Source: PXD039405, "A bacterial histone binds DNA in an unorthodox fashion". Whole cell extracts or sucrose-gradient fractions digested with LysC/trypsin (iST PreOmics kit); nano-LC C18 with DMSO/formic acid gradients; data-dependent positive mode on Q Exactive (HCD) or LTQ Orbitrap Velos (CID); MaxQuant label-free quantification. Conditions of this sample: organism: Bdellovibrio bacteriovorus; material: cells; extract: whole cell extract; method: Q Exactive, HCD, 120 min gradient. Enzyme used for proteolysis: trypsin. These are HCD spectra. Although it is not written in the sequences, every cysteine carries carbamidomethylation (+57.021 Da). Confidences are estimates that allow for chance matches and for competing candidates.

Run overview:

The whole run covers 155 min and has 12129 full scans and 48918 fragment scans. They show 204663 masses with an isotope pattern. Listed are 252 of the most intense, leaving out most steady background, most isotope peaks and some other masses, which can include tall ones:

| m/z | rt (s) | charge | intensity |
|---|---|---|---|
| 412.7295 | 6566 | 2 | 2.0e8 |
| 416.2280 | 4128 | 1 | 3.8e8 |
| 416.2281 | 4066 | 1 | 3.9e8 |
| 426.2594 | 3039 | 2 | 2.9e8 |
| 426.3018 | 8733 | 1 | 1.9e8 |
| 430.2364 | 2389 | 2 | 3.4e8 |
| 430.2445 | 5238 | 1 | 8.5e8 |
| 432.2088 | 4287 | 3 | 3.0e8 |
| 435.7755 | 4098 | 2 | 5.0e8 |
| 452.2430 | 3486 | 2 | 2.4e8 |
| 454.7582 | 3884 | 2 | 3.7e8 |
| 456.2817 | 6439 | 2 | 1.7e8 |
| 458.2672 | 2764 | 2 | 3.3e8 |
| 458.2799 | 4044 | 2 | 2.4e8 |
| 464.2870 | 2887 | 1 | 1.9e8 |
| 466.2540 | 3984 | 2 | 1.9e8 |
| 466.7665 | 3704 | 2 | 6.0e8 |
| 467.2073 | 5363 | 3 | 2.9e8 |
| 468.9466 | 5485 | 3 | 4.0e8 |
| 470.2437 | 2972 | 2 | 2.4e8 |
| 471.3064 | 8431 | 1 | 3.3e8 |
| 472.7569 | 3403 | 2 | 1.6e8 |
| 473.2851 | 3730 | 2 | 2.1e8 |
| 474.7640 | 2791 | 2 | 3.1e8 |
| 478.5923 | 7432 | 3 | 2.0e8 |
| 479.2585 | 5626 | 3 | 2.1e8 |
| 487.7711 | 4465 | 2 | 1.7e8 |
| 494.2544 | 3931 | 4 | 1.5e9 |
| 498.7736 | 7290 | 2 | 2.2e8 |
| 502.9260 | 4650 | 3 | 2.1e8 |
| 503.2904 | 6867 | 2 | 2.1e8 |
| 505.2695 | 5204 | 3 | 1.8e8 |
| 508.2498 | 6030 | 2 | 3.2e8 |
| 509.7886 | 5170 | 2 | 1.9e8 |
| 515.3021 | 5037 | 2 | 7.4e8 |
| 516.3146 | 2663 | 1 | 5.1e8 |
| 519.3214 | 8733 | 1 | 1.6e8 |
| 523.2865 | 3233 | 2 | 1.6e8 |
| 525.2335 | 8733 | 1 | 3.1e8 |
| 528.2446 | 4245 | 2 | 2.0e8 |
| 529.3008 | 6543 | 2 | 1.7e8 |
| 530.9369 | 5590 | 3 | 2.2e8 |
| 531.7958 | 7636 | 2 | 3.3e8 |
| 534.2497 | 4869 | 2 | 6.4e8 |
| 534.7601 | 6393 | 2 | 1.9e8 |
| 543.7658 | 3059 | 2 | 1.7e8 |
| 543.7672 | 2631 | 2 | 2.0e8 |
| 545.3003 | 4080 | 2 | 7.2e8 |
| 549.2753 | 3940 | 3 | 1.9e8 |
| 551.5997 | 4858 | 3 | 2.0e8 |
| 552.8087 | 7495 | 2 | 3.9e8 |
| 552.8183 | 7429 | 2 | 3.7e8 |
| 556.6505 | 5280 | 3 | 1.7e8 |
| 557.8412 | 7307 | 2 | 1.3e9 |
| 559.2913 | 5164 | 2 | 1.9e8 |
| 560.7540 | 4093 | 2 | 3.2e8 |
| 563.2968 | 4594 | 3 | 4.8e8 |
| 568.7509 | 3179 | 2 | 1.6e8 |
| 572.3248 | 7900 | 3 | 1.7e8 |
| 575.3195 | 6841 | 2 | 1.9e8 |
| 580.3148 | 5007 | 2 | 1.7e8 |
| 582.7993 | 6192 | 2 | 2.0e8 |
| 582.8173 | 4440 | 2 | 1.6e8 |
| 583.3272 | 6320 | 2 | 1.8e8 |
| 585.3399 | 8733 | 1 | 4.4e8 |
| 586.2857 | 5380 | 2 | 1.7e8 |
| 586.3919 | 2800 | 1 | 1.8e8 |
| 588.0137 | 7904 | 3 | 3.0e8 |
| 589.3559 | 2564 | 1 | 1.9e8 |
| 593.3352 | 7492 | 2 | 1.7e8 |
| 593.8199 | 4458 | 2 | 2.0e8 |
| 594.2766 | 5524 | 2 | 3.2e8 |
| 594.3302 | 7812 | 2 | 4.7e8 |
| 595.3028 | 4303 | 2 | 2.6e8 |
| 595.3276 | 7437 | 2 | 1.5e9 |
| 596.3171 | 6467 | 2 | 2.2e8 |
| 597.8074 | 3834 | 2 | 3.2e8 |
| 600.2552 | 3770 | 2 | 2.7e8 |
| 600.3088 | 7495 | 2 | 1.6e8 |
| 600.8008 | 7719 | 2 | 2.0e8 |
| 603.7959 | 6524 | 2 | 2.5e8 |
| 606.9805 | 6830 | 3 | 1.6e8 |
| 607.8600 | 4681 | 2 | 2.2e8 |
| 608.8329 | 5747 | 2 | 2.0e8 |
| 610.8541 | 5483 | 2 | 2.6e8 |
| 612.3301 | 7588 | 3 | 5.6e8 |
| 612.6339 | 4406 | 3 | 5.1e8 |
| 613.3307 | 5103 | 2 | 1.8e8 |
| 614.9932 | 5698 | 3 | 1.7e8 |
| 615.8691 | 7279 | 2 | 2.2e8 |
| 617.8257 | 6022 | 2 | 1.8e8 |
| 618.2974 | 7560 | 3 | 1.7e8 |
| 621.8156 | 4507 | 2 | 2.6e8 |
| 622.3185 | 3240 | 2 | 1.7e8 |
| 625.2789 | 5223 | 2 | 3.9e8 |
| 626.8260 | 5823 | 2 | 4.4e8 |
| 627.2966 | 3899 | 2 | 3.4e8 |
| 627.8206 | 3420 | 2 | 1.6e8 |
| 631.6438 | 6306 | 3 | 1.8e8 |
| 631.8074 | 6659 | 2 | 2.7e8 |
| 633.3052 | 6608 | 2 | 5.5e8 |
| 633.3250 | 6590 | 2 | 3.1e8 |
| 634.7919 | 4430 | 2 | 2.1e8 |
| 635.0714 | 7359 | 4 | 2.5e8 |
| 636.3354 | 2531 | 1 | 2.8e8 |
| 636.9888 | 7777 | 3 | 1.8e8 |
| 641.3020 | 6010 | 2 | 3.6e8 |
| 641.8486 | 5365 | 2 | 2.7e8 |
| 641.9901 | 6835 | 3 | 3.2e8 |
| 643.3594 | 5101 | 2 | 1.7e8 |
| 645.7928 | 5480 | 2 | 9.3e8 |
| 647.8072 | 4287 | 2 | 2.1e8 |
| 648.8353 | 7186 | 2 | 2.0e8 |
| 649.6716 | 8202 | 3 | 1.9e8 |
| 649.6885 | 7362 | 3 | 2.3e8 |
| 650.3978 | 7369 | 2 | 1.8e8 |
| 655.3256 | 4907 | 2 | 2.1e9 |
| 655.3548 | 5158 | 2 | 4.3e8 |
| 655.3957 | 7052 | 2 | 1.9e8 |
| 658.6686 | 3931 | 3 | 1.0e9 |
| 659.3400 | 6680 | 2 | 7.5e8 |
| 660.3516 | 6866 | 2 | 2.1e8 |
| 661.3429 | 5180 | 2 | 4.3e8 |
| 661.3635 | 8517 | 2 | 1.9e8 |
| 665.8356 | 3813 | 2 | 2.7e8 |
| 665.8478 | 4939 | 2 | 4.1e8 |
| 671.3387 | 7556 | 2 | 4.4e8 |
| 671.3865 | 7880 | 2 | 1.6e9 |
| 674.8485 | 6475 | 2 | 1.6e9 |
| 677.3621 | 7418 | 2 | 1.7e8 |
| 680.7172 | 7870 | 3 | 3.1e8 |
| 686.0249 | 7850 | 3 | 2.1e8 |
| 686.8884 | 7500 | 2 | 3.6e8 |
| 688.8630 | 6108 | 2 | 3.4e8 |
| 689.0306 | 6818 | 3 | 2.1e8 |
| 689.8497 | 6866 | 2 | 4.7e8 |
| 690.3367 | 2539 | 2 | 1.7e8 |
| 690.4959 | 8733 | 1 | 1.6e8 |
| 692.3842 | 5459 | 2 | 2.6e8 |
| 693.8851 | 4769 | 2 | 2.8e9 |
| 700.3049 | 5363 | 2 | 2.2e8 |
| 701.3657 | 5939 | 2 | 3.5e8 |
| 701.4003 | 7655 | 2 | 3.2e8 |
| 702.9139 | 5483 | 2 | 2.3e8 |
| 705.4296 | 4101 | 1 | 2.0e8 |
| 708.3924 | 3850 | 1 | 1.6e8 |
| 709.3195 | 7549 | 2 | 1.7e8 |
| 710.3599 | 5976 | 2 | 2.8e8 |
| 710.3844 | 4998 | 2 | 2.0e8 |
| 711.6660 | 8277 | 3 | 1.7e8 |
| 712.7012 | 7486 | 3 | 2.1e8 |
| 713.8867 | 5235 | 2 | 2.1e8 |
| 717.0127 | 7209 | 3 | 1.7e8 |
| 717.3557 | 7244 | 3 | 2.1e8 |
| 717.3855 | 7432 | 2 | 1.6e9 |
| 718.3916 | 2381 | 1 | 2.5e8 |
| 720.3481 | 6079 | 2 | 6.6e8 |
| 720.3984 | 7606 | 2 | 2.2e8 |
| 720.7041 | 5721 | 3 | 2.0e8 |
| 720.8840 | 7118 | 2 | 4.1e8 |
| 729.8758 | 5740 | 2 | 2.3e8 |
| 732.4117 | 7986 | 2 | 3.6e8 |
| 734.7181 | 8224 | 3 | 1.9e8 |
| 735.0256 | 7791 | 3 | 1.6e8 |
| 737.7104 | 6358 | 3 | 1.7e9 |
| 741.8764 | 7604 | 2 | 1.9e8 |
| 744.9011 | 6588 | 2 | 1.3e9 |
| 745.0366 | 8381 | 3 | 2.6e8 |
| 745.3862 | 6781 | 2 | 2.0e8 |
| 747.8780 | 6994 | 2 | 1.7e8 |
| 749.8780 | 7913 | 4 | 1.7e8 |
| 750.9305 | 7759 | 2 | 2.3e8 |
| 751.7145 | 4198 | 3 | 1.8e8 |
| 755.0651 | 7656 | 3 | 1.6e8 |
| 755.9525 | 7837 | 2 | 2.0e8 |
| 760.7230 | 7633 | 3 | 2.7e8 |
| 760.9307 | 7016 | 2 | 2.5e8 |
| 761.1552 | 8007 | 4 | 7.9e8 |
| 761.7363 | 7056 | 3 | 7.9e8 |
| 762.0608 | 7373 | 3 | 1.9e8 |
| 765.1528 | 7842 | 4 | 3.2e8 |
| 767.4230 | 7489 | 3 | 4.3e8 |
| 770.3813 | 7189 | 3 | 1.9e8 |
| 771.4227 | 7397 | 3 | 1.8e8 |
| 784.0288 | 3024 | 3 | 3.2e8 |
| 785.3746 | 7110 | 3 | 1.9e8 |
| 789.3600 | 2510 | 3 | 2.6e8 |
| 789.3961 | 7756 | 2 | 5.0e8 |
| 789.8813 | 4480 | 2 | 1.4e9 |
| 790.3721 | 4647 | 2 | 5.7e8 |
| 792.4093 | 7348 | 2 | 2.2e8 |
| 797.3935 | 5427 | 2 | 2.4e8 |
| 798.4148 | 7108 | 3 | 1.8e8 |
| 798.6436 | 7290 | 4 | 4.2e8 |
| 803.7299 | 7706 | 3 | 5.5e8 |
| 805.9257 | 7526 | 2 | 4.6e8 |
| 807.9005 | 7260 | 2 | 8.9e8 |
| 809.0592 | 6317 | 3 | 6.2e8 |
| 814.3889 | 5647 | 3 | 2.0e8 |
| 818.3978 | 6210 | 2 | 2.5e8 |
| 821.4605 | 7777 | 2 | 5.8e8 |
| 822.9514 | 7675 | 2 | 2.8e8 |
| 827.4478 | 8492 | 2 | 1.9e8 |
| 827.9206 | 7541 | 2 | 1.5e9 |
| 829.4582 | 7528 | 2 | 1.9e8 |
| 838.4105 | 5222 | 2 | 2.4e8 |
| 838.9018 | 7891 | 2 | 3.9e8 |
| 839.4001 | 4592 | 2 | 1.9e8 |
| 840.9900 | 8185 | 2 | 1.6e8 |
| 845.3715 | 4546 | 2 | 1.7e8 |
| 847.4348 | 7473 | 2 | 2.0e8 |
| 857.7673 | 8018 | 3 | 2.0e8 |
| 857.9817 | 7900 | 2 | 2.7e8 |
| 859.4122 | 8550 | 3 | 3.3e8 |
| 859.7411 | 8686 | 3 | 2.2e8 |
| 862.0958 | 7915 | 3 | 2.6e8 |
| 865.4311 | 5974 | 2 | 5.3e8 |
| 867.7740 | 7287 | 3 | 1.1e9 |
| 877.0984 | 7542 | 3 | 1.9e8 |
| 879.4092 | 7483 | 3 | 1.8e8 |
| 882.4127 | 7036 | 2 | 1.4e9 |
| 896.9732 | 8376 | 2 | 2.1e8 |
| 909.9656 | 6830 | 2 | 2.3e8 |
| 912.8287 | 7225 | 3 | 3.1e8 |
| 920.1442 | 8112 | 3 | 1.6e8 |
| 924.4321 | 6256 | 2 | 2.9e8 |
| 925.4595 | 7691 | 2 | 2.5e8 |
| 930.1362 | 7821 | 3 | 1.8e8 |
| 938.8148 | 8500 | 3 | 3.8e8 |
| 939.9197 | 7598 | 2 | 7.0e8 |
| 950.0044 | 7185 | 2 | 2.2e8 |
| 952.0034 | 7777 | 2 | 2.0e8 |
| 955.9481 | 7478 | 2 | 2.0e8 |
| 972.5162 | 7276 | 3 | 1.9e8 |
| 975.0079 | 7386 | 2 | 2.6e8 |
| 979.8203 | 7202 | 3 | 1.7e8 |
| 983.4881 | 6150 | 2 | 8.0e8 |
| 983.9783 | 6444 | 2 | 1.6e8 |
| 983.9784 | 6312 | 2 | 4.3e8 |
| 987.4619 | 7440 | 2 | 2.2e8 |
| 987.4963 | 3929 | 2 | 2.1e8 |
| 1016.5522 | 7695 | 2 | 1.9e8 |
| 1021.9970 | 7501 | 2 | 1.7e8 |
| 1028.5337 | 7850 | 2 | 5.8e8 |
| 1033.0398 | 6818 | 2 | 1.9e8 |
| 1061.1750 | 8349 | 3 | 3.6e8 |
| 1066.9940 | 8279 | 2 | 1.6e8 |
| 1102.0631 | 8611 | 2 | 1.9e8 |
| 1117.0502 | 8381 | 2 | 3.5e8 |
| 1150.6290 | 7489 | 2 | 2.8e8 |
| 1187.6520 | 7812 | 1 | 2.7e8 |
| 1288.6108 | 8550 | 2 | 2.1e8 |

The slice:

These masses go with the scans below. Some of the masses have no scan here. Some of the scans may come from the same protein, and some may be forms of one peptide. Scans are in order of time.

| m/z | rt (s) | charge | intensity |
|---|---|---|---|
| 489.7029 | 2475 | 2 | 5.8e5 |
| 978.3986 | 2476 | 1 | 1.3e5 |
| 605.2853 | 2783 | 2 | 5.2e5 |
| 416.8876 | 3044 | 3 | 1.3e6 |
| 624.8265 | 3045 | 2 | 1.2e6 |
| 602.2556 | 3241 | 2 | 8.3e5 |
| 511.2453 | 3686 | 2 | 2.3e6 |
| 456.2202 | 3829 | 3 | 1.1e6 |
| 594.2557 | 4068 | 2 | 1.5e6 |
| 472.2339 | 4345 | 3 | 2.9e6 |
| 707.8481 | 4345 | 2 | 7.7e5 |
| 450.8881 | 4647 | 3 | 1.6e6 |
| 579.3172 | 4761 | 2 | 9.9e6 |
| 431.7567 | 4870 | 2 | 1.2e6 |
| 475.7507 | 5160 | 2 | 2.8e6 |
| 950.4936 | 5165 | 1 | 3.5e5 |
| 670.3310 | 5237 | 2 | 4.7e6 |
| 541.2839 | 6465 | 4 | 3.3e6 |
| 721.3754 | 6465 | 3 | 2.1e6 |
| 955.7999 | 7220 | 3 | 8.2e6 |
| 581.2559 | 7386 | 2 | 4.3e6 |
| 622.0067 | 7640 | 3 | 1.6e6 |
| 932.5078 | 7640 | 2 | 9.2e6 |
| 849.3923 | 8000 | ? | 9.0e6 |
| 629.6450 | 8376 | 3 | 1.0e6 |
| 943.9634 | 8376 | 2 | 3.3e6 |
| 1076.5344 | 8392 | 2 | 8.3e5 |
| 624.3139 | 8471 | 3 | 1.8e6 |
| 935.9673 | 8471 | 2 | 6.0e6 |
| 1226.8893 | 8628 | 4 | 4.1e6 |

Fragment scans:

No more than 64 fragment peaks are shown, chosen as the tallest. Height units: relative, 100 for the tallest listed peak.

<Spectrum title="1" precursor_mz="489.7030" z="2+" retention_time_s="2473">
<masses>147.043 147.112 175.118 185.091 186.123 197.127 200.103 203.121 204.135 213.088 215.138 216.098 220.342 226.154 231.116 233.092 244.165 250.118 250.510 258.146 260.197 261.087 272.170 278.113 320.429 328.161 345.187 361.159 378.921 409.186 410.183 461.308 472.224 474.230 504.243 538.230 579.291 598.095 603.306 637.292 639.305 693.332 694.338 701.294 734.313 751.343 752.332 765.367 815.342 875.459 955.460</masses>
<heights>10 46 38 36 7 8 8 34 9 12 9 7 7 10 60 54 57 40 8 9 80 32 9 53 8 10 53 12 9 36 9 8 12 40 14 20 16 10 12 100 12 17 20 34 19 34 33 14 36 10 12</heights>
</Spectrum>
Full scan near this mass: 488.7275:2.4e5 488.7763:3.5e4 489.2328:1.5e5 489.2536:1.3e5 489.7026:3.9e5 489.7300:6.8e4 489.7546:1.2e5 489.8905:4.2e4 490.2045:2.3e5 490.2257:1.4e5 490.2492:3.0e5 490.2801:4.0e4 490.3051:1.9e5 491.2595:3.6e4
Matched peaks:
637.292,y5-CH4SO
278.113,b2
345.187,y3-CH4SO
250.118,a2
474.230,y4-CH4SO
175.118,y1
409.186,y3
815.342,y6
701.294,y5
261.087,b2-NH3
538.230,y4
Proposed sequence: YNYESM[Oxidation]R
Assignment confidence: very high, 99%
Alternatives: none found

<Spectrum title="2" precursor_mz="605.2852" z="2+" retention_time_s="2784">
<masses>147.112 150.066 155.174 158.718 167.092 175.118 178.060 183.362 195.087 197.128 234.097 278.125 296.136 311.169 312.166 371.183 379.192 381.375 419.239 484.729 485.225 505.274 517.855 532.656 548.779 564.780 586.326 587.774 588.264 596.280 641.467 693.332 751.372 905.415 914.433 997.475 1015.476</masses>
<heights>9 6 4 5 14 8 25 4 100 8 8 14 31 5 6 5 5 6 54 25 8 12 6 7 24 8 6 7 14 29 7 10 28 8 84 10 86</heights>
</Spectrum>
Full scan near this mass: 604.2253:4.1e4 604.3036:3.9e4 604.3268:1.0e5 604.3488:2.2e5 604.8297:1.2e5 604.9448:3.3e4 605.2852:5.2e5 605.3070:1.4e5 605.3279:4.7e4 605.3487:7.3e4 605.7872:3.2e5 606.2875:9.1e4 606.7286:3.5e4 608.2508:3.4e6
Matched peaks:
195.087,b2
1015.476,y9
914.433,y8
296.136,b3
596.280,prec-H2O^2
751.372,y7
167.092,a2
278.125,b3-H2O
997.475,y9-H2O
175.118,y1
312.166,y3-NH3
Proposed sequence: GHTYFSSTGPR
Assignment confidence: high, 90%
Alternatives: none found

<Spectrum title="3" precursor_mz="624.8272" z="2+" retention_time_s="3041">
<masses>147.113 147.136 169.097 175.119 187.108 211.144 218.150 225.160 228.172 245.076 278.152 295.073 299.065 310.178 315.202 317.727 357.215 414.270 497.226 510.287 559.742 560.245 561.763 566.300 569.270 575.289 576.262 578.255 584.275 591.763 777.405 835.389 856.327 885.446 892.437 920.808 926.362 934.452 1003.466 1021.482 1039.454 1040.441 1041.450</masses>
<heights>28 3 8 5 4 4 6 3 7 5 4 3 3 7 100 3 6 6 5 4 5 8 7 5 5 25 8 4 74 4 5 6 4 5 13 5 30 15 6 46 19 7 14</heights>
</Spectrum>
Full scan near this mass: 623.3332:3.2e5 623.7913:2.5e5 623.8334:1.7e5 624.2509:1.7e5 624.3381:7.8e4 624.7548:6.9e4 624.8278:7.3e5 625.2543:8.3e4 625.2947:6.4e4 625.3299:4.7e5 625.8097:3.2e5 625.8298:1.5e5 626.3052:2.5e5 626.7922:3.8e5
Matched peaks:
315.202,y3
1021.482,y9
147.113,y1
575.289,y10^2
934.452,b8
892.437,y8
169.097,int. PA
228.172,b2
835.389,b7
414.270,y4
218.150,y2
1003.466,y9-H2O
357.215,b3
777.405,y7
245.076,int. ED
211.144,b2-NH3
Proposed sequence: VKEDESFVPAK
Assignment confidence: very high, 99%
Alternatives: none found

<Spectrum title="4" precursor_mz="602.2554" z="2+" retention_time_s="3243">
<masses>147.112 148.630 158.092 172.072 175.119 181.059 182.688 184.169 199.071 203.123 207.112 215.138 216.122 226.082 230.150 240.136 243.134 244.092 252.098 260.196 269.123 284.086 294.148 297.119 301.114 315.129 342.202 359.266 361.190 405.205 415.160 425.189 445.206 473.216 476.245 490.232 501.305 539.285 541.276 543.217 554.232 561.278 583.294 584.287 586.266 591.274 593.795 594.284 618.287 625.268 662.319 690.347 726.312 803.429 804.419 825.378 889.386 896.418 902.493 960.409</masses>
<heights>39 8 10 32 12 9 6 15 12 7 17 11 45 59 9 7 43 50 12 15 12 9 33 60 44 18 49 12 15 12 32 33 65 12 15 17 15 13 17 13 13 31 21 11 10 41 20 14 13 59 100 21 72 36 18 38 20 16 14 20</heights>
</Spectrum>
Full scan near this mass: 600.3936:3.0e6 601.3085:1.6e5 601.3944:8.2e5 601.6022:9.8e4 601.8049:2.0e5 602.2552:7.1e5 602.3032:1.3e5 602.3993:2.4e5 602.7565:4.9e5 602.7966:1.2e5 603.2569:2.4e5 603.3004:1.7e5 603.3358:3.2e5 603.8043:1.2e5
Matched peaks:
662.319,y6-CH4SO
726.312,y6
297.119,b3-H2O
625.268,y5
226.082,b2-H2O
244.092,b2
147.112,y1
825.378,y7-CH4SO
294.148,y2
425.189,y3
889.386,y7
960.409,y8
315.129,b3
490.232,y4-CH4SO
896.418,y8-CH4SO
361.190,y3-CH4SO
554.232,y4
230.150,y2-CH4SO
Proposed sequence: ENAYTAEMM[Oxidation]K
Assignment confidence: high, 90%
Alternatives: ENAYTAEM[Oxidation]MK (very low, 10%)
Localization is not certain.

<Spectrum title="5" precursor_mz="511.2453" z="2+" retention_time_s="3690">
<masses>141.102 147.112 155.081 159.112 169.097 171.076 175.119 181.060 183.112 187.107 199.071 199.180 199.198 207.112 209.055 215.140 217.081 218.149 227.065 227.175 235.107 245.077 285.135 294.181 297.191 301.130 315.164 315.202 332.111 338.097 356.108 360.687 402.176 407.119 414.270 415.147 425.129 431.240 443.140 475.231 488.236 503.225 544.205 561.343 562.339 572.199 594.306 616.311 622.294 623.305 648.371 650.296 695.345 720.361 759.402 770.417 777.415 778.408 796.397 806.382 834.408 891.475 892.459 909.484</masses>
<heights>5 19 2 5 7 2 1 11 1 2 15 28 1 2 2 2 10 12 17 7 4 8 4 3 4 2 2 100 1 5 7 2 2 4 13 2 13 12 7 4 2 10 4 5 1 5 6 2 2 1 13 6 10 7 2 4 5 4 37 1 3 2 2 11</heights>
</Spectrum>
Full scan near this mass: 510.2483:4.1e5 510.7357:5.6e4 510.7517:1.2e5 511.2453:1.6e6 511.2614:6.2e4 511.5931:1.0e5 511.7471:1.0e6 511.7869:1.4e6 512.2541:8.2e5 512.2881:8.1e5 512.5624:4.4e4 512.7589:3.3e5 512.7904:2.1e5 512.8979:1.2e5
Relative to scan 3, the neutral mass is about 227.16 Da lighter. Recurring here: scan 3's y1, y2, y3, y4 and y7.
Matched peaks:
315.202,y3
147.112,y1
227.065,b2-H2O
414.270,y4
648.371,y6
218.149,y2
217.081,a2
245.077,b2
356.108,b3-H2O
443.140,b4-H2O
169.097,int. PA
777.415,y7
561.343,y5
141.102,int. PA-CO
297.191,y3-H2O
235.107,int. SF
207.112,int. SF-CO
759.402,y7-H2O
332.111,int. DES
Proposed sequence: EDESFVPAK
Assignment confidence: very high, 99%
Alternatives: none found

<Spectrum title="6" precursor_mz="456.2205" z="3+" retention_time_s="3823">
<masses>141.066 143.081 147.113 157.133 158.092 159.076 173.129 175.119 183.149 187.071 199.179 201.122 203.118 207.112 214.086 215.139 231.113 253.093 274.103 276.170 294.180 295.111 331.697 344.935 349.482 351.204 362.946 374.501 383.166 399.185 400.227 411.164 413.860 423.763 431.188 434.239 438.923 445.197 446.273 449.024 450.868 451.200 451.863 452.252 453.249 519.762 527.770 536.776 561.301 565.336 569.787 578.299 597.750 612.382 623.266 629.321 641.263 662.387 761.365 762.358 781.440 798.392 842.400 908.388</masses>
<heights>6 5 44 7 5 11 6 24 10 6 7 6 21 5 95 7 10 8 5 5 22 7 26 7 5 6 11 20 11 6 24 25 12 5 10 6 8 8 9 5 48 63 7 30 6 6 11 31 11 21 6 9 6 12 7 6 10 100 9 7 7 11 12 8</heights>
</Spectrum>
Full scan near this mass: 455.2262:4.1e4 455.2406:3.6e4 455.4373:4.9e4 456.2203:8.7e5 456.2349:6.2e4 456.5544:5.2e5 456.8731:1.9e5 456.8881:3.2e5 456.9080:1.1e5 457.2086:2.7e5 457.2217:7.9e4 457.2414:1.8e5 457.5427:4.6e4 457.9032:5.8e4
Matched peaks:
662.387,y6
147.113,y1
536.776,y10^2
452.252,y4
331.697,y6^2
411.164,int. SADH
400.227,y7^2
294.180,y2
565.336,y5
527.770,y10-H2O^2
231.113,b2-CH4SO
295.111,b2
781.440,y7-H2O
434.239,y4-H2O
274.103,int. SAD
276.170,y2-H2O
Proposed sequence: FM[Oxidation]SADHPLGTFK
Assignment confidence: very high, 99%
Alternatives: none found

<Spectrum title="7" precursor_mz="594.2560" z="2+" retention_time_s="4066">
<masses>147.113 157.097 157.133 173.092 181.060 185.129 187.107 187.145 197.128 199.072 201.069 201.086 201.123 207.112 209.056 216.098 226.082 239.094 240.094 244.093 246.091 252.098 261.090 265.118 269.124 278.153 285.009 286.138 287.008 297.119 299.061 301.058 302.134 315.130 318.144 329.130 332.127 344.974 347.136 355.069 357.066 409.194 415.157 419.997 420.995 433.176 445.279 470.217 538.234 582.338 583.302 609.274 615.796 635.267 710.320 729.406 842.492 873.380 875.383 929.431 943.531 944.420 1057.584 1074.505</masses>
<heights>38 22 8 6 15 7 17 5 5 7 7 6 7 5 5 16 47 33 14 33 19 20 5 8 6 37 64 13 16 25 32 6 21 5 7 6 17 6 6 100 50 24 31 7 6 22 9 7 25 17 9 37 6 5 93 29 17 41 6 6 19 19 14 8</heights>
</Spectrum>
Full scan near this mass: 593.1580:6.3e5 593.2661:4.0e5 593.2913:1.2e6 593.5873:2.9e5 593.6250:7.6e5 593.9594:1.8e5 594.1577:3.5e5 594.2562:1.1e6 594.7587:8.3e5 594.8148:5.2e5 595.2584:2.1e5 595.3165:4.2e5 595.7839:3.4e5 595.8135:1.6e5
Compared with scan 4, this peptide measures about 16.00 Da lighter. Recurring here: that scan's b2, b3 and y1. Moved by the same mass: that scan's y2 to 278.153, y3 to 409.194, y4 to 538.234, y5 to 609.274, y6 to 710.320.
Matched peaks:
710.320,y6
226.082,b2-H2O
873.380,y7
147.113,y1
278.153,y2
609.274,y5
244.093,b2
538.234,y4
297.119,b3-H2O
409.194,y3
433.176,int. TAEM
302.134,int. TAE
944.420,y8
332.127,int. AEM
216.098,a2
315.130,b3
Proposed sequence: ENAYTAEMMK
Assignment confidence: very high, 99%
Alternatives: none found

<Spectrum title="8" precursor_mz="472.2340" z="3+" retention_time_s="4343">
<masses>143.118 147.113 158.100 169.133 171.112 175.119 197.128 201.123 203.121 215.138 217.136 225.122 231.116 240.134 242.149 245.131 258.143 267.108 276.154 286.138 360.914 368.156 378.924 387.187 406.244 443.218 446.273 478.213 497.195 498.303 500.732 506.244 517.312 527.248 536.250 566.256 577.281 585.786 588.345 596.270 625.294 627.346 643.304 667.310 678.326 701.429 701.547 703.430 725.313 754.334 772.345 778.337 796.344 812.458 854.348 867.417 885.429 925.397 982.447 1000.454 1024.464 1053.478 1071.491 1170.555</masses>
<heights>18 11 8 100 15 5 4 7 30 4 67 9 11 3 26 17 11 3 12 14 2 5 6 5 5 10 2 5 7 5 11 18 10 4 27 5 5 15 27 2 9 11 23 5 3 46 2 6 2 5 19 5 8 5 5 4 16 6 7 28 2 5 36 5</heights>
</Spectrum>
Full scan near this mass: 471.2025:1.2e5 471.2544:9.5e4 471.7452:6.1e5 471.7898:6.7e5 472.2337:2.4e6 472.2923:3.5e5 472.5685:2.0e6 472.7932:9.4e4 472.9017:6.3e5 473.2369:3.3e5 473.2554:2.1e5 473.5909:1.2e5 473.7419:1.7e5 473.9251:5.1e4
Matched peaks:
217.136,a2
1071.491,y9
203.121,int. MV-CO
1000.454,y8
536.250,y9^2
643.304,y5
772.345,y6
143.118,int. VA-CO
506.244,y4
245.131,b2
885.429,y7
585.786,y10^2
171.112,int. VA
286.138,int. VAD
276.154,y2
147.113,y1
500.732,y8^2
258.143,y2-H2O
231.116,int. MV
443.218,y7^2
625.294,y5-H2O
497.195,int. EHTE
982.447,y8-H2O
754.334,y6-H2O
387.187,y3-H2O
1053.478,y9-H2O
1170.555,y10
368.156,int. EHT
867.417,y7-H2O
527.248,y9-H2O^2
267.108,int. EH
Proposed sequence: LMVADLEHTEEK
Assignment confidence: very high, 99%
Alternatives: none found

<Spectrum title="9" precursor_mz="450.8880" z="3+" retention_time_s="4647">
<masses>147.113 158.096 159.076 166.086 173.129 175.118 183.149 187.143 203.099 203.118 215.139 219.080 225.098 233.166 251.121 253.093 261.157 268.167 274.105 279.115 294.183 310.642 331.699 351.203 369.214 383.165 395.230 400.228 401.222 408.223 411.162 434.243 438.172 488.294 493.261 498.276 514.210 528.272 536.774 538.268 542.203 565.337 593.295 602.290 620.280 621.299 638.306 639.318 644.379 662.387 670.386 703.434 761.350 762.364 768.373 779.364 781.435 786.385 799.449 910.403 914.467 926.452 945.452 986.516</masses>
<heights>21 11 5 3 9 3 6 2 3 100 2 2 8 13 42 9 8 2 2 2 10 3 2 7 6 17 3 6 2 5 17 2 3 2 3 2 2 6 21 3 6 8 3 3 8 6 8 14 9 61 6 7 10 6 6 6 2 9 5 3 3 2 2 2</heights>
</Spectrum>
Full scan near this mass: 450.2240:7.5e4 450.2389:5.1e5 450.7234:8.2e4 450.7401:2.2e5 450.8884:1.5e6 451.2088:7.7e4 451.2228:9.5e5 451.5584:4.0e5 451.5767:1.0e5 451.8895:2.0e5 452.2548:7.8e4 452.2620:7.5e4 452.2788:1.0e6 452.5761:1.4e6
Against scan 6, this peptide measures about 16.00 Da lighter. The peaks in common include that scan's y1, y2, y5, y6, y6^2, y7^2 and y10^2. Shifted by that mass: scan 6's b2 to 279.115.
Matched peaks:
662.387,y6
251.121,a2
536.774,y10^2
147.113,y1
411.162,int. SADH
294.183,y2
644.379,y6-H2O
565.337,y5
528.272,y10-NH3^2
400.228,y7^2
369.214,int. PLGT
799.449,y7
914.467,y8
493.261,y9^2
395.230,y3
593.295,y11-H2O^2
602.290,y11^2
274.105,int. SAD
268.167,int. PLG
279.115,b2
434.243,y4-H2O
331.699,y6^2
781.435,y7-H2O
Proposed sequence: FMSADHPLGTFK
Assignment confidence: very high, 99%
Alternatives: none found

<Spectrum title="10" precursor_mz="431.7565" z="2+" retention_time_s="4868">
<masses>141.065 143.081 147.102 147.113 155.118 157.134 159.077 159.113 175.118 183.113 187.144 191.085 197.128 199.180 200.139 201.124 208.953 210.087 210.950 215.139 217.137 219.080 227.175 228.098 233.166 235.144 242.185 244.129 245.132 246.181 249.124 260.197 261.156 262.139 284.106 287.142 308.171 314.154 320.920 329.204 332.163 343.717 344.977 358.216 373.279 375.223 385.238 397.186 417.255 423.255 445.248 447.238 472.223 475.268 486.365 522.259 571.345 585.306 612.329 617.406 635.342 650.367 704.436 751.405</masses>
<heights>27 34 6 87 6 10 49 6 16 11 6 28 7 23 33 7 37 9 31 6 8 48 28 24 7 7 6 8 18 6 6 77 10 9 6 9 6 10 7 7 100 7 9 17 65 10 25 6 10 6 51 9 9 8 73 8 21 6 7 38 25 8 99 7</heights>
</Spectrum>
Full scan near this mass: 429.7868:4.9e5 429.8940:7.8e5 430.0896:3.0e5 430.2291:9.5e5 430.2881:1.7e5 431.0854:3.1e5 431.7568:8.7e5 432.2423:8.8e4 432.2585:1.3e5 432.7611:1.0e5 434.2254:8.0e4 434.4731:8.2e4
Matched peaks:
332.163,int. SMI
704.436,y6
147.113,y1
260.197,y2
486.365,y4
373.279,y3
445.248,int. SMIL
159.077,b2
219.080,int. SM
617.406,y5
191.085,int. SM-CO
227.175,int. IL
141.065,b2-H2O
228.098,b3-H2O
199.180,int. IL-CO
245.132,int. MI
358.216,int. MIL
314.154,int. SMI-H2O
472.223,b5-H2O
217.137,int. MI-CO
343.717,y6-H2O^2
242.185,y2-H2O
585.306,b6-H2O
Proposed sequence: GTSMILLK
Assignment confidence: very high, 99%
Alternatives: none found

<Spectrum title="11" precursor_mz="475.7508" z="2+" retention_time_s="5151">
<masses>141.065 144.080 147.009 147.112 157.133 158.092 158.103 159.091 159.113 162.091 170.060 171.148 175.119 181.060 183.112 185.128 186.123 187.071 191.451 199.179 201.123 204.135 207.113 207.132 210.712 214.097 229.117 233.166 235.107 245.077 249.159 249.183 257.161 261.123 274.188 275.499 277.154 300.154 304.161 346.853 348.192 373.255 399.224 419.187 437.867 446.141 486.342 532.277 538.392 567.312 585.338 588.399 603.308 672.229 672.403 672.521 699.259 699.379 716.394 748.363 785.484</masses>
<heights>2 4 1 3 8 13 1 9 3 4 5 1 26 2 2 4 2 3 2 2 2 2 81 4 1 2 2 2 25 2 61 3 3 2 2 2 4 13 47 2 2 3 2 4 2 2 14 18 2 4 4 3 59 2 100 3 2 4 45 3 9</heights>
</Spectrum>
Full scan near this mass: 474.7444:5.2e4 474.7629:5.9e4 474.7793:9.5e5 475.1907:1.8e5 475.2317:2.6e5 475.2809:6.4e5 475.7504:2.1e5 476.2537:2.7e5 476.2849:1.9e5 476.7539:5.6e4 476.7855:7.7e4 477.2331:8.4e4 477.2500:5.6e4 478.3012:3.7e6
Matched peaks:
207.113,a2
603.308,y5
304.161,y2
716.394,y6
175.119,y1
235.107,b2
532.277,y4
300.154,int. ALD
158.092,y1-NH3
157.133,int. IA-CO
419.187,y3
185.128,int. IA
245.077,int. DE
201.123,int. LD-CO
348.192,b3
229.117,int. LD
Proposed sequence: SFIALDER
Assignment confidence: very high, 99%
Alternatives: none found
Looks chimeric with: YIGELVVR/2 at m/z 474.78, with y2 274.188, b2 277.154, y3 373.255, y4 486.342, y6 672.403, y7 785.484

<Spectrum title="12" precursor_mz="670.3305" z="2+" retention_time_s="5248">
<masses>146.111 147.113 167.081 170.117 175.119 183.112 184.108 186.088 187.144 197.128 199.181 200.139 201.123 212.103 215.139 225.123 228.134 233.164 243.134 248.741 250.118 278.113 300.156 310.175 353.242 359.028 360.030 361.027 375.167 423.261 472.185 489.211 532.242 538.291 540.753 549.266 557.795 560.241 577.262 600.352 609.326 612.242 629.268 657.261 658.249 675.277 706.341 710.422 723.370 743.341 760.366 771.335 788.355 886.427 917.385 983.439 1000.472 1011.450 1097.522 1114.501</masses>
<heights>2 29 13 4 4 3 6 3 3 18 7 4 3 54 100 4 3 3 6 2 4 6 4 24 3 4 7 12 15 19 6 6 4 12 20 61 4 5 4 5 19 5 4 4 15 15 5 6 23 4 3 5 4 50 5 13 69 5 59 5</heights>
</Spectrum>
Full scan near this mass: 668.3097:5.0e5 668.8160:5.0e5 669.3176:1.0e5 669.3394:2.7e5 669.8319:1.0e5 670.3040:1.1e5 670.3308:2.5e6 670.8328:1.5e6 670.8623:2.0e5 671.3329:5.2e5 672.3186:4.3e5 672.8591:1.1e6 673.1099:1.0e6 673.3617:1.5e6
Matched peaks:
215.139,a2
1000.472,y8
549.266,y9^2
1097.522,y9
212.103,int. PN
886.427,y7
147.113,y1
310.175,y2
723.370,y6
540.753,y9-NH3^2
609.326,y5
423.261,y3
675.277,int. PNYNAD
375.167,int. PNY
983.439,y8-NH3
538.291,y4
489.211,int. PNYN
243.134,b2
184.108,int. PN-CO
278.113,int. NY
706.341,y6-NH3
917.385,b8
300.156,int. ADL
225.123,b2-H2O
250.118,int. NY-CO
186.088,int. NA
Proposed sequence: EIPNYNADLYK
Assignment confidence: very high, 99%
Alternatives: none found

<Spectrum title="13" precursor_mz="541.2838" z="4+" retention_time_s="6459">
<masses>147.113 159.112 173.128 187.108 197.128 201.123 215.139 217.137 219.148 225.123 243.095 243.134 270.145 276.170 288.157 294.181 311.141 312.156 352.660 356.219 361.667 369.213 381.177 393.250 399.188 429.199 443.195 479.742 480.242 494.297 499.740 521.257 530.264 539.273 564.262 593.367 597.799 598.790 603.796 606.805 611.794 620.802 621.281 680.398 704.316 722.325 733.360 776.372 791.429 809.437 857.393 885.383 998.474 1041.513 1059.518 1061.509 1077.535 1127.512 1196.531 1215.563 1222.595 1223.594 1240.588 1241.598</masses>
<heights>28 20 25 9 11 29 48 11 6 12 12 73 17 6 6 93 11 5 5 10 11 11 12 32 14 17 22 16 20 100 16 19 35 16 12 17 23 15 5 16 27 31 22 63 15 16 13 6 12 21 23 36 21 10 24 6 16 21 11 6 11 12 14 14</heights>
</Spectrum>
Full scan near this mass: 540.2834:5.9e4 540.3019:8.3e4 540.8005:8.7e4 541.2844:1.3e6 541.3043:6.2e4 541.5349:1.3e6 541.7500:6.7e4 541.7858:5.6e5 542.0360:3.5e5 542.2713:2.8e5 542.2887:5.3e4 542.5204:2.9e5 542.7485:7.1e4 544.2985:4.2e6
Matched peaks:
494.297,y4
294.181,y2
243.134,b2
680.398,y6
215.139,a2
530.264,b9-H2O^2
393.250,y3
620.802,b10^2
201.123,int. VT
147.113,y1
611.794,b10-H2O^2
173.128,int. VT-CO
1059.518,b9-H2O
809.437,y7
159.112,int. SV-CO
593.367,y5
270.145,int. SVT-H2O
722.325,int. PHRDDT
1077.535,b9
539.273,b9^2
479.742,b8-H2O^2
1241.598,b10 M+1
1240.588,b10
225.123,b2-H2O
1223.594,b10-H2O M+1
791.429,y7-H2O
1222.595,b10-H2O
197.128,y3^2
356.219,b3
187.108,int. SV
288.157,int. SVT
776.372,b13-H2O^2
276.170,y2-H2O
Proposed sequence: ELIPHRDDTYLESVTVFK
Assignment confidence: very high, 99%
Alternatives: none found

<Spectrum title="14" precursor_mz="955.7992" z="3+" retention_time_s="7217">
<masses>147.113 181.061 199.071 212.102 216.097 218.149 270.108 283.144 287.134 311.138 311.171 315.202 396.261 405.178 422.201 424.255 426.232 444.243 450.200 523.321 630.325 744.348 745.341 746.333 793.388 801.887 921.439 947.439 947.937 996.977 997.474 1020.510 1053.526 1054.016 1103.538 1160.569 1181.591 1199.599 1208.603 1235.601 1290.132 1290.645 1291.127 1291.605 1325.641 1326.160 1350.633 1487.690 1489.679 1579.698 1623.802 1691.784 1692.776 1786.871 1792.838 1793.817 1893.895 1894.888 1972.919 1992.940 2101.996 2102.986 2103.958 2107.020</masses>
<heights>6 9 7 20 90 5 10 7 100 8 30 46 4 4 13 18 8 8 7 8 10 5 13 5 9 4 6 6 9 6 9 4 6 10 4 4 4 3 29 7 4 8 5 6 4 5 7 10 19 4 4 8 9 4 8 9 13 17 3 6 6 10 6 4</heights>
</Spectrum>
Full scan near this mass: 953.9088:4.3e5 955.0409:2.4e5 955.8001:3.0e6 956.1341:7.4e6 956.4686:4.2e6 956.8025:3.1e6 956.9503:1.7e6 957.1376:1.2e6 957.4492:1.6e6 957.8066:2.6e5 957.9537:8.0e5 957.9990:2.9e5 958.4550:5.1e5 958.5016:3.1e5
Matched peaks:
287.134,b3
216.097,b2
315.202,y3
311.171,int. PNV
1208.603,y21^2
212.102,int. PN
424.255,int. PNVL
1894.888,y16 M+1
422.201,a4
1893.895,y16
1487.690,y12
270.108,b3-NH3
630.325,y5
793.388,y6
997.474,y17^2 M+1
1692.776,y14 M+1
947.937,y16^2 M+1
523.321,int. PNVLV
1792.838,y15
444.243,y4
1691.784,y14
426.232,y4-H2O
199.071,b2-NH3
1235.601,y10
1350.633,y11
450.200,b4
1053.526,y18^2
921.439,y7
147.113,y1
996.977,y17^2
947.439,y16^2
1992.940,y17
218.149,y2
744.348,y12^2
1290.132,y22^2
1020.510,y8
1325.641,y23^2
1199.599,y21-H2O^2
Proposed sequence: SQAYPNVLVTTGFHDSQVQYWEPAK
Assignment confidence: very high, 99%
Alternatives: none found

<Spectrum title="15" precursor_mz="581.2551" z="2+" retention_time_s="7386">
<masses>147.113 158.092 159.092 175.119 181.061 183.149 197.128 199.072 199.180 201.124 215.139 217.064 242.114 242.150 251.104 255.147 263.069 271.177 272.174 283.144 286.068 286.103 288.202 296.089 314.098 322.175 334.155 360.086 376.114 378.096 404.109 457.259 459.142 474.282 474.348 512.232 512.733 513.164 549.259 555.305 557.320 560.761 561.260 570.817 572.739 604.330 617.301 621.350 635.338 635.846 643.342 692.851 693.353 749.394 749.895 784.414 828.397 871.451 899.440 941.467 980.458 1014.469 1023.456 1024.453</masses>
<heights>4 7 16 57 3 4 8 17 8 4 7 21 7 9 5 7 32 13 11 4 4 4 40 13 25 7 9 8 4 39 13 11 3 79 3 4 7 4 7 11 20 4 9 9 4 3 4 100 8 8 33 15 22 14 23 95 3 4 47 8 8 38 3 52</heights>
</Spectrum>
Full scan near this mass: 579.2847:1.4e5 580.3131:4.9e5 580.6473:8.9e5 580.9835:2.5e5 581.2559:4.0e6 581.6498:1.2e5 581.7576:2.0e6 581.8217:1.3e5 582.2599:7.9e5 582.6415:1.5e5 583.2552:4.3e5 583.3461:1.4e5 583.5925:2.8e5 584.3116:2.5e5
Matched peaks:
621.350,y4
784.414,y5
474.282,y3
175.119,y1
899.440,y6
288.202,y2
378.096,b3
1014.469,y7
263.069,b2
314.098,b3-CH4SO
199.072,b2-CH4SO
159.092,imm. W
271.177,y2-NH3
457.259,y3-NH3
334.155,int. FW
360.086,b3-H2O
549.259,prec-CH4SO^2
158.092,y1-NH3
572.739,prec-NH3^2
604.330,y4-NH3
Proposed sequence: M[Oxidation]DDYFWLR
Assignment confidence: very high, 99%
Alternatives: none found

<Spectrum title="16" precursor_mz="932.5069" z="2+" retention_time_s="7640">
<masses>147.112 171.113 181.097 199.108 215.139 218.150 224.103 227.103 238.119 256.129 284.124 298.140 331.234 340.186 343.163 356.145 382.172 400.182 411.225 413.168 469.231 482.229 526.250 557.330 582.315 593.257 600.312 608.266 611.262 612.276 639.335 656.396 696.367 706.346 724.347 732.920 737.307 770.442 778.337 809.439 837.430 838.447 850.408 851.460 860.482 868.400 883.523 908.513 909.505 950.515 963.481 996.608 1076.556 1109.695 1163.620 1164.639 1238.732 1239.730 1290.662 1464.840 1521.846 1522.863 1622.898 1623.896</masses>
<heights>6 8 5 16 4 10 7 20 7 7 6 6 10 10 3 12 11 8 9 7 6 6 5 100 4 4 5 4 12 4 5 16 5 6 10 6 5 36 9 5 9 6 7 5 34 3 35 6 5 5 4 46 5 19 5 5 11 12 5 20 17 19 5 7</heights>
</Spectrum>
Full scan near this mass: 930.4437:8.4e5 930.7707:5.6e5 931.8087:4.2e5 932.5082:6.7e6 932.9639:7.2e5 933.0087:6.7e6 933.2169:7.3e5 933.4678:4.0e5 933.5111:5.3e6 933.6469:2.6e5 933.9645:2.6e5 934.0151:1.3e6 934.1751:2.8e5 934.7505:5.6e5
Matched peaks:
557.330,y5
996.608,y9
770.442,y7
883.523,y8
860.482,y16^2
227.103,int. PE
1464.840,y13
1109.695,y10
1521.846,y14
199.108,int. PT
656.396,y6
356.145,int. PEE
1239.730,y11 M+1
1238.732,y11
382.172,b5-H2O
218.150,y2
340.186,int. PEL
331.234,y3
411.225,int. PELA
400.182,b5
171.113,int. PT-CO
224.103,b3-H2O
413.168,int. GPEE
256.129,int. PTG
1623.896,y15 M+1
238.119,int. PTG-H2O
284.124,int. GPE
147.112,y1
469.231,int. PEEI
732.920,y13^2
181.097,int. PT-H2O
737.307,b8-H2O
1290.662,b13-NH3
1076.556,b11-H2O
1622.898,y15
582.315,int. PEEIL
963.481,b10-H2O
608.266,b7-H2O
868.400,b9
343.163,b4
Proposed sequence: GSPTGPEEILINVPELAK
Assignment confidence: very high, 99%
Alternatives: none found

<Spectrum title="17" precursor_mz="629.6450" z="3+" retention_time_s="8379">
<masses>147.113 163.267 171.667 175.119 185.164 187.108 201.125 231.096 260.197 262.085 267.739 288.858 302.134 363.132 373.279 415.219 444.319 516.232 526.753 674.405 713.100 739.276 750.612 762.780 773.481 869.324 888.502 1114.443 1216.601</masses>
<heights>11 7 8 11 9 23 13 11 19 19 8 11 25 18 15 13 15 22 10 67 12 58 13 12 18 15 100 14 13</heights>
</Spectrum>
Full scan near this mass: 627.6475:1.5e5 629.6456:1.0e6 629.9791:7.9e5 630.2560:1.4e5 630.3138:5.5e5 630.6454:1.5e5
Matched peaks:
888.502,y8
674.405,y6
739.276,b6
302.134,int. TEA
260.197,y2
262.085,b2
363.132,b3
773.481,y7
869.324,b7-NH3
373.279,y3
444.319,y4
1114.443,b9
201.125,int. VT
415.219,int. TEAL
231.096,int. TE
147.113,y1
Proposed sequence: M[Oxidation]NTFNDFIDVTEALIK
Assignment confidence: very high, 99%
Alternatives: none found

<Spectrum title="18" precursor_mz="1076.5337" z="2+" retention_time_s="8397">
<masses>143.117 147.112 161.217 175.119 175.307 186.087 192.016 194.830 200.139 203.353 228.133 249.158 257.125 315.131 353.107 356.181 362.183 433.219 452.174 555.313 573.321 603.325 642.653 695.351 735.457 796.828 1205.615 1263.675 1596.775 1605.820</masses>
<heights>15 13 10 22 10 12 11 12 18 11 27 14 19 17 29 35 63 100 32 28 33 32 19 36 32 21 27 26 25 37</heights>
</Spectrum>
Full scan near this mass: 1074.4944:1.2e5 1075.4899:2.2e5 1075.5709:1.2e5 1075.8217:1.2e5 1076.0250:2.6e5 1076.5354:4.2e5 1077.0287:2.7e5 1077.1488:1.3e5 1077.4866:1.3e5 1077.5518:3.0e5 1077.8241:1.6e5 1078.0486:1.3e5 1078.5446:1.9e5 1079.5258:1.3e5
Matched peaks: none
Proposed sequence: unknown

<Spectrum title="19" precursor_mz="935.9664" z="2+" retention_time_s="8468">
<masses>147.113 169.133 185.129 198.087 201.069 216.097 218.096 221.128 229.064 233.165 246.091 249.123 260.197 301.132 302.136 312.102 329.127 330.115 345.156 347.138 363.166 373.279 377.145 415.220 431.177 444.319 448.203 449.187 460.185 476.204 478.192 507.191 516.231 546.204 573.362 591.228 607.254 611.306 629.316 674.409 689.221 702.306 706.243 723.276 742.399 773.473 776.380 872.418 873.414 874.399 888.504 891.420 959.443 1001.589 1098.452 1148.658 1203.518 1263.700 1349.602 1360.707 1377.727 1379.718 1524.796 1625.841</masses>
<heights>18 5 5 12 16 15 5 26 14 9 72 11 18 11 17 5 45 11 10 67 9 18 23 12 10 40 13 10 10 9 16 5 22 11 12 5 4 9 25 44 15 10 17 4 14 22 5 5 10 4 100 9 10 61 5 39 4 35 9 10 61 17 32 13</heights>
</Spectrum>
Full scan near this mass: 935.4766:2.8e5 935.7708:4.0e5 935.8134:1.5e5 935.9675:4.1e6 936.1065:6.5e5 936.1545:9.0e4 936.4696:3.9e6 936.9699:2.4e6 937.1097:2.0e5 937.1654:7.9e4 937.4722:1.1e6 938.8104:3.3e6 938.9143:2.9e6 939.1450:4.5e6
Against scan 17, the neutral mass is about 15.99 Da lighter. Recurring here: scan 17's y1, y2, y3, y4, y6, y7 and y8. Shifted by that mass: scan 17's b2 to 246.091, b3 to 347.138, b6 to 723.276, b9 to 1098.452.
Matched peaks:
888.504,y8
246.091,b2
347.138,b3
1001.589,y9
1377.727,y12
329.127,b3-H2O
674.409,y6
444.319,y4
1148.658,y10
1524.796,y13
221.128,int. TF-CO
377.145,int. FND
773.473,y7
373.279,y3
147.113,y1
260.197,y2
302.136,int. TEA
478.192,int. TFND
216.097,int. NT
229.064,b2-NH3
1625.841,y14
198.087,int. NT-H2O
573.362,y5
415.220,int. TEAL
249.123,int. TF
330.115,b3-NH3
1360.707,y12-NH3
345.156,int. NTF-H2O
363.166,int. NTF
185.129,int. AL
218.096,a2
591.228,b5-NH3
1098.452,b9
723.276,b6
Proposed sequence: MNTFNDFIDVTEALIK
Assignment confidence: very high, 99%
Alternatives: none found

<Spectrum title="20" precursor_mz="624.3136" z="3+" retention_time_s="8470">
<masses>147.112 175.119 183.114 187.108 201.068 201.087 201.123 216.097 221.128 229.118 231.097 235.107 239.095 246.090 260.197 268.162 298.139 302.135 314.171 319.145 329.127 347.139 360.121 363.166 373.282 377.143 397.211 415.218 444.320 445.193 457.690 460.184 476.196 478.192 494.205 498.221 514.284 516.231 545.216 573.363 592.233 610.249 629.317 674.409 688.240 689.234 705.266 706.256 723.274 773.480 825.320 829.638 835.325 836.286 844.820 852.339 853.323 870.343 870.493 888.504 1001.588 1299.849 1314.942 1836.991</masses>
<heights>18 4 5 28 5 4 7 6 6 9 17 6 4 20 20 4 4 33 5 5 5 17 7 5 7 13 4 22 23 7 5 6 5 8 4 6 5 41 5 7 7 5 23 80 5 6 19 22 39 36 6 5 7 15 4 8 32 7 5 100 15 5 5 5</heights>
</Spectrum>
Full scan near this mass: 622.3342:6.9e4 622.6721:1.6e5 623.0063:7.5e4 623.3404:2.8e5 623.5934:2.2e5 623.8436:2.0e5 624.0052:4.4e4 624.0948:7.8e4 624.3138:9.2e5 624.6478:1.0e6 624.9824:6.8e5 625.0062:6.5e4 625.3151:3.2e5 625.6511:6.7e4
Same neutral mass as scan 19, at another charge and at about the same time. Shared peaks include that scan's y2, y3, y4, y5, y6, y7, y8 and y9.
Matched peaks:
888.504,y8
674.409,y6
723.274,b6
773.480,y7
302.135,int. TEA
853.323,b7-NH3
444.320,y4
415.218,int. TEAL
706.256,b6-NH3
260.197,y2
246.090,b2
705.266,b6-H2O
147.112,y1
347.139,b3
231.097,int. TE
1001.588,y9
377.143,int. FND
229.118,int. ID
852.339,b7-H2O
478.192,int. TFND
373.282,y3
870.343,b7
573.363,y5
201.123,int. VT
445.193,int. DVTE
216.097,int. NT
329.127,b3-H2O
314.171,int. EAL
363.166,int. NTF
319.145,a3
870.493,y8-H2O
183.114,int. VT-H2O
476.196,b4-H2O
494.205,b4
201.087,int. EA
Proposed sequence: MNTFNDFIDVTEALIK
Assignment confidence: very high, 99%
Alternatives: none found

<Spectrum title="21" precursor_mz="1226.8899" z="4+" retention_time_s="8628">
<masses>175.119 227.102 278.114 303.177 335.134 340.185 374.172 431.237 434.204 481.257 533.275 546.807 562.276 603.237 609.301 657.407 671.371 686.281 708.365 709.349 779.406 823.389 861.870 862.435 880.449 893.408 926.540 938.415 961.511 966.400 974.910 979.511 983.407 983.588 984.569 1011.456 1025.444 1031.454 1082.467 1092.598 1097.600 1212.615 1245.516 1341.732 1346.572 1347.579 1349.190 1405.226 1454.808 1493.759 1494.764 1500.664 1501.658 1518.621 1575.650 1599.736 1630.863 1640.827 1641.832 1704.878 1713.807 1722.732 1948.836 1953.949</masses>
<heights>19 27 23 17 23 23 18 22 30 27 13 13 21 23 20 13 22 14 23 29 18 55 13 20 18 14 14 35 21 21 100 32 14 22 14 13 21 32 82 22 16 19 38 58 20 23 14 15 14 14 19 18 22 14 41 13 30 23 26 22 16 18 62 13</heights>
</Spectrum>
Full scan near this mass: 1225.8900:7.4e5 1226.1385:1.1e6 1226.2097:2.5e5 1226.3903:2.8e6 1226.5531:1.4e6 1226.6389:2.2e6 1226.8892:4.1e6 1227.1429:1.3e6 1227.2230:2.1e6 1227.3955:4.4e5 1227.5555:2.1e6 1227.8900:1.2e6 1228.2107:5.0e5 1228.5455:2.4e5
Matched peaks: none
Proposed sequence: no peptide assigned

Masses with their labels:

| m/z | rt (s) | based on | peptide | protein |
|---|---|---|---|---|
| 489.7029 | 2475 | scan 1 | YNYESM[Oxidation]R | ptrB |
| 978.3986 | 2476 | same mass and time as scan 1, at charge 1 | YNYESM[Oxidation]R | ptrB |
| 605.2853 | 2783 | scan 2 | GHTYFSSTGPR | ptrB |
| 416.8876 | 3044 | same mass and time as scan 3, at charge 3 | VKEDESFVPAK | ptrB |
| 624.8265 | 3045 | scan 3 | VKEDESFVPAK | ptrB |
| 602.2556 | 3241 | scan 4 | ENAYTAEMM[Oxidation]K (site uncertain) | ptrB |
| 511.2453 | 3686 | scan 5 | EDESFVPAK | ptrB |
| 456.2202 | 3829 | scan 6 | FM[Oxidation]SADHPLGTFK | ptrB |
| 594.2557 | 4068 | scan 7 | ENAYTAEMMK | ptrB |
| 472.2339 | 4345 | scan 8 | LMVADLEHTEEK | ptrB |
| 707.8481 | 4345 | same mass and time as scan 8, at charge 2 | LMVADLEHTEEK | ptrB |
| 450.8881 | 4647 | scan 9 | FMSADHPLGTFK | ptrB |
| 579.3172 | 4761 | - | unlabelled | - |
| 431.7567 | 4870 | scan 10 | GTSMILLK | ptrB |
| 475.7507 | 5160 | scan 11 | SFIALDER | ptrB |
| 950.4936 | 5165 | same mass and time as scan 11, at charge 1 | SFIALDER | ptrB |
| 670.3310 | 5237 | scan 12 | EIPNYNADLYK | ptrB |
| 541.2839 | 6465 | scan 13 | ELIPHRDDTYLESVTVFK | ptrB |
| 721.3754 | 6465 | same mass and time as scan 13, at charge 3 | ELIPHRDDTYLESVTVFK | ptrB |
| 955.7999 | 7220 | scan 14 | SQAYPNVLVTTGFHDSQVQYWEPAK | ptrB |
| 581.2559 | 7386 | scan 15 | M[Oxidation]DDYFWLR | ptrB |
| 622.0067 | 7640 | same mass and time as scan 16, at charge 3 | GSPTGPEEILINVPELAK | ptrB |
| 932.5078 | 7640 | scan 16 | GSPTGPEEILINVPELAK | ptrB |
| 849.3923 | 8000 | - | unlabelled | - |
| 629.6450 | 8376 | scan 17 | M[Oxidation]NTFNDFIDVTEALIK | ptrB |
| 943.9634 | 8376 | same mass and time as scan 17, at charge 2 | M[Oxidation]NTFNDFIDVTEALIK | ptrB |
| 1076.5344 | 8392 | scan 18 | unlabelled | - |
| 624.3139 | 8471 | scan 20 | MNTFNDFIDVTEALIK | ptrB |
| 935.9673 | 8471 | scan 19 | MNTFNDFIDVTEALIK | ptrB |
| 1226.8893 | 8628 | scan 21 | unlabelled | - |

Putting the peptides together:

- Scans 1, 2, 3, 4, 5, 6, 7, 8, 9, 10, 11, 12, 13, 14, 15, 16, 17, 19 and 20: 15 peptides of PtrB protein (ptrB, Q6MII2). These scans cover residues 41-48, 62-71, 88-98, 122-150, 266-277, 310-321, 325-350, 394-400, 422-432, 519-534, 620-644 and 655-662 of its 697 residues.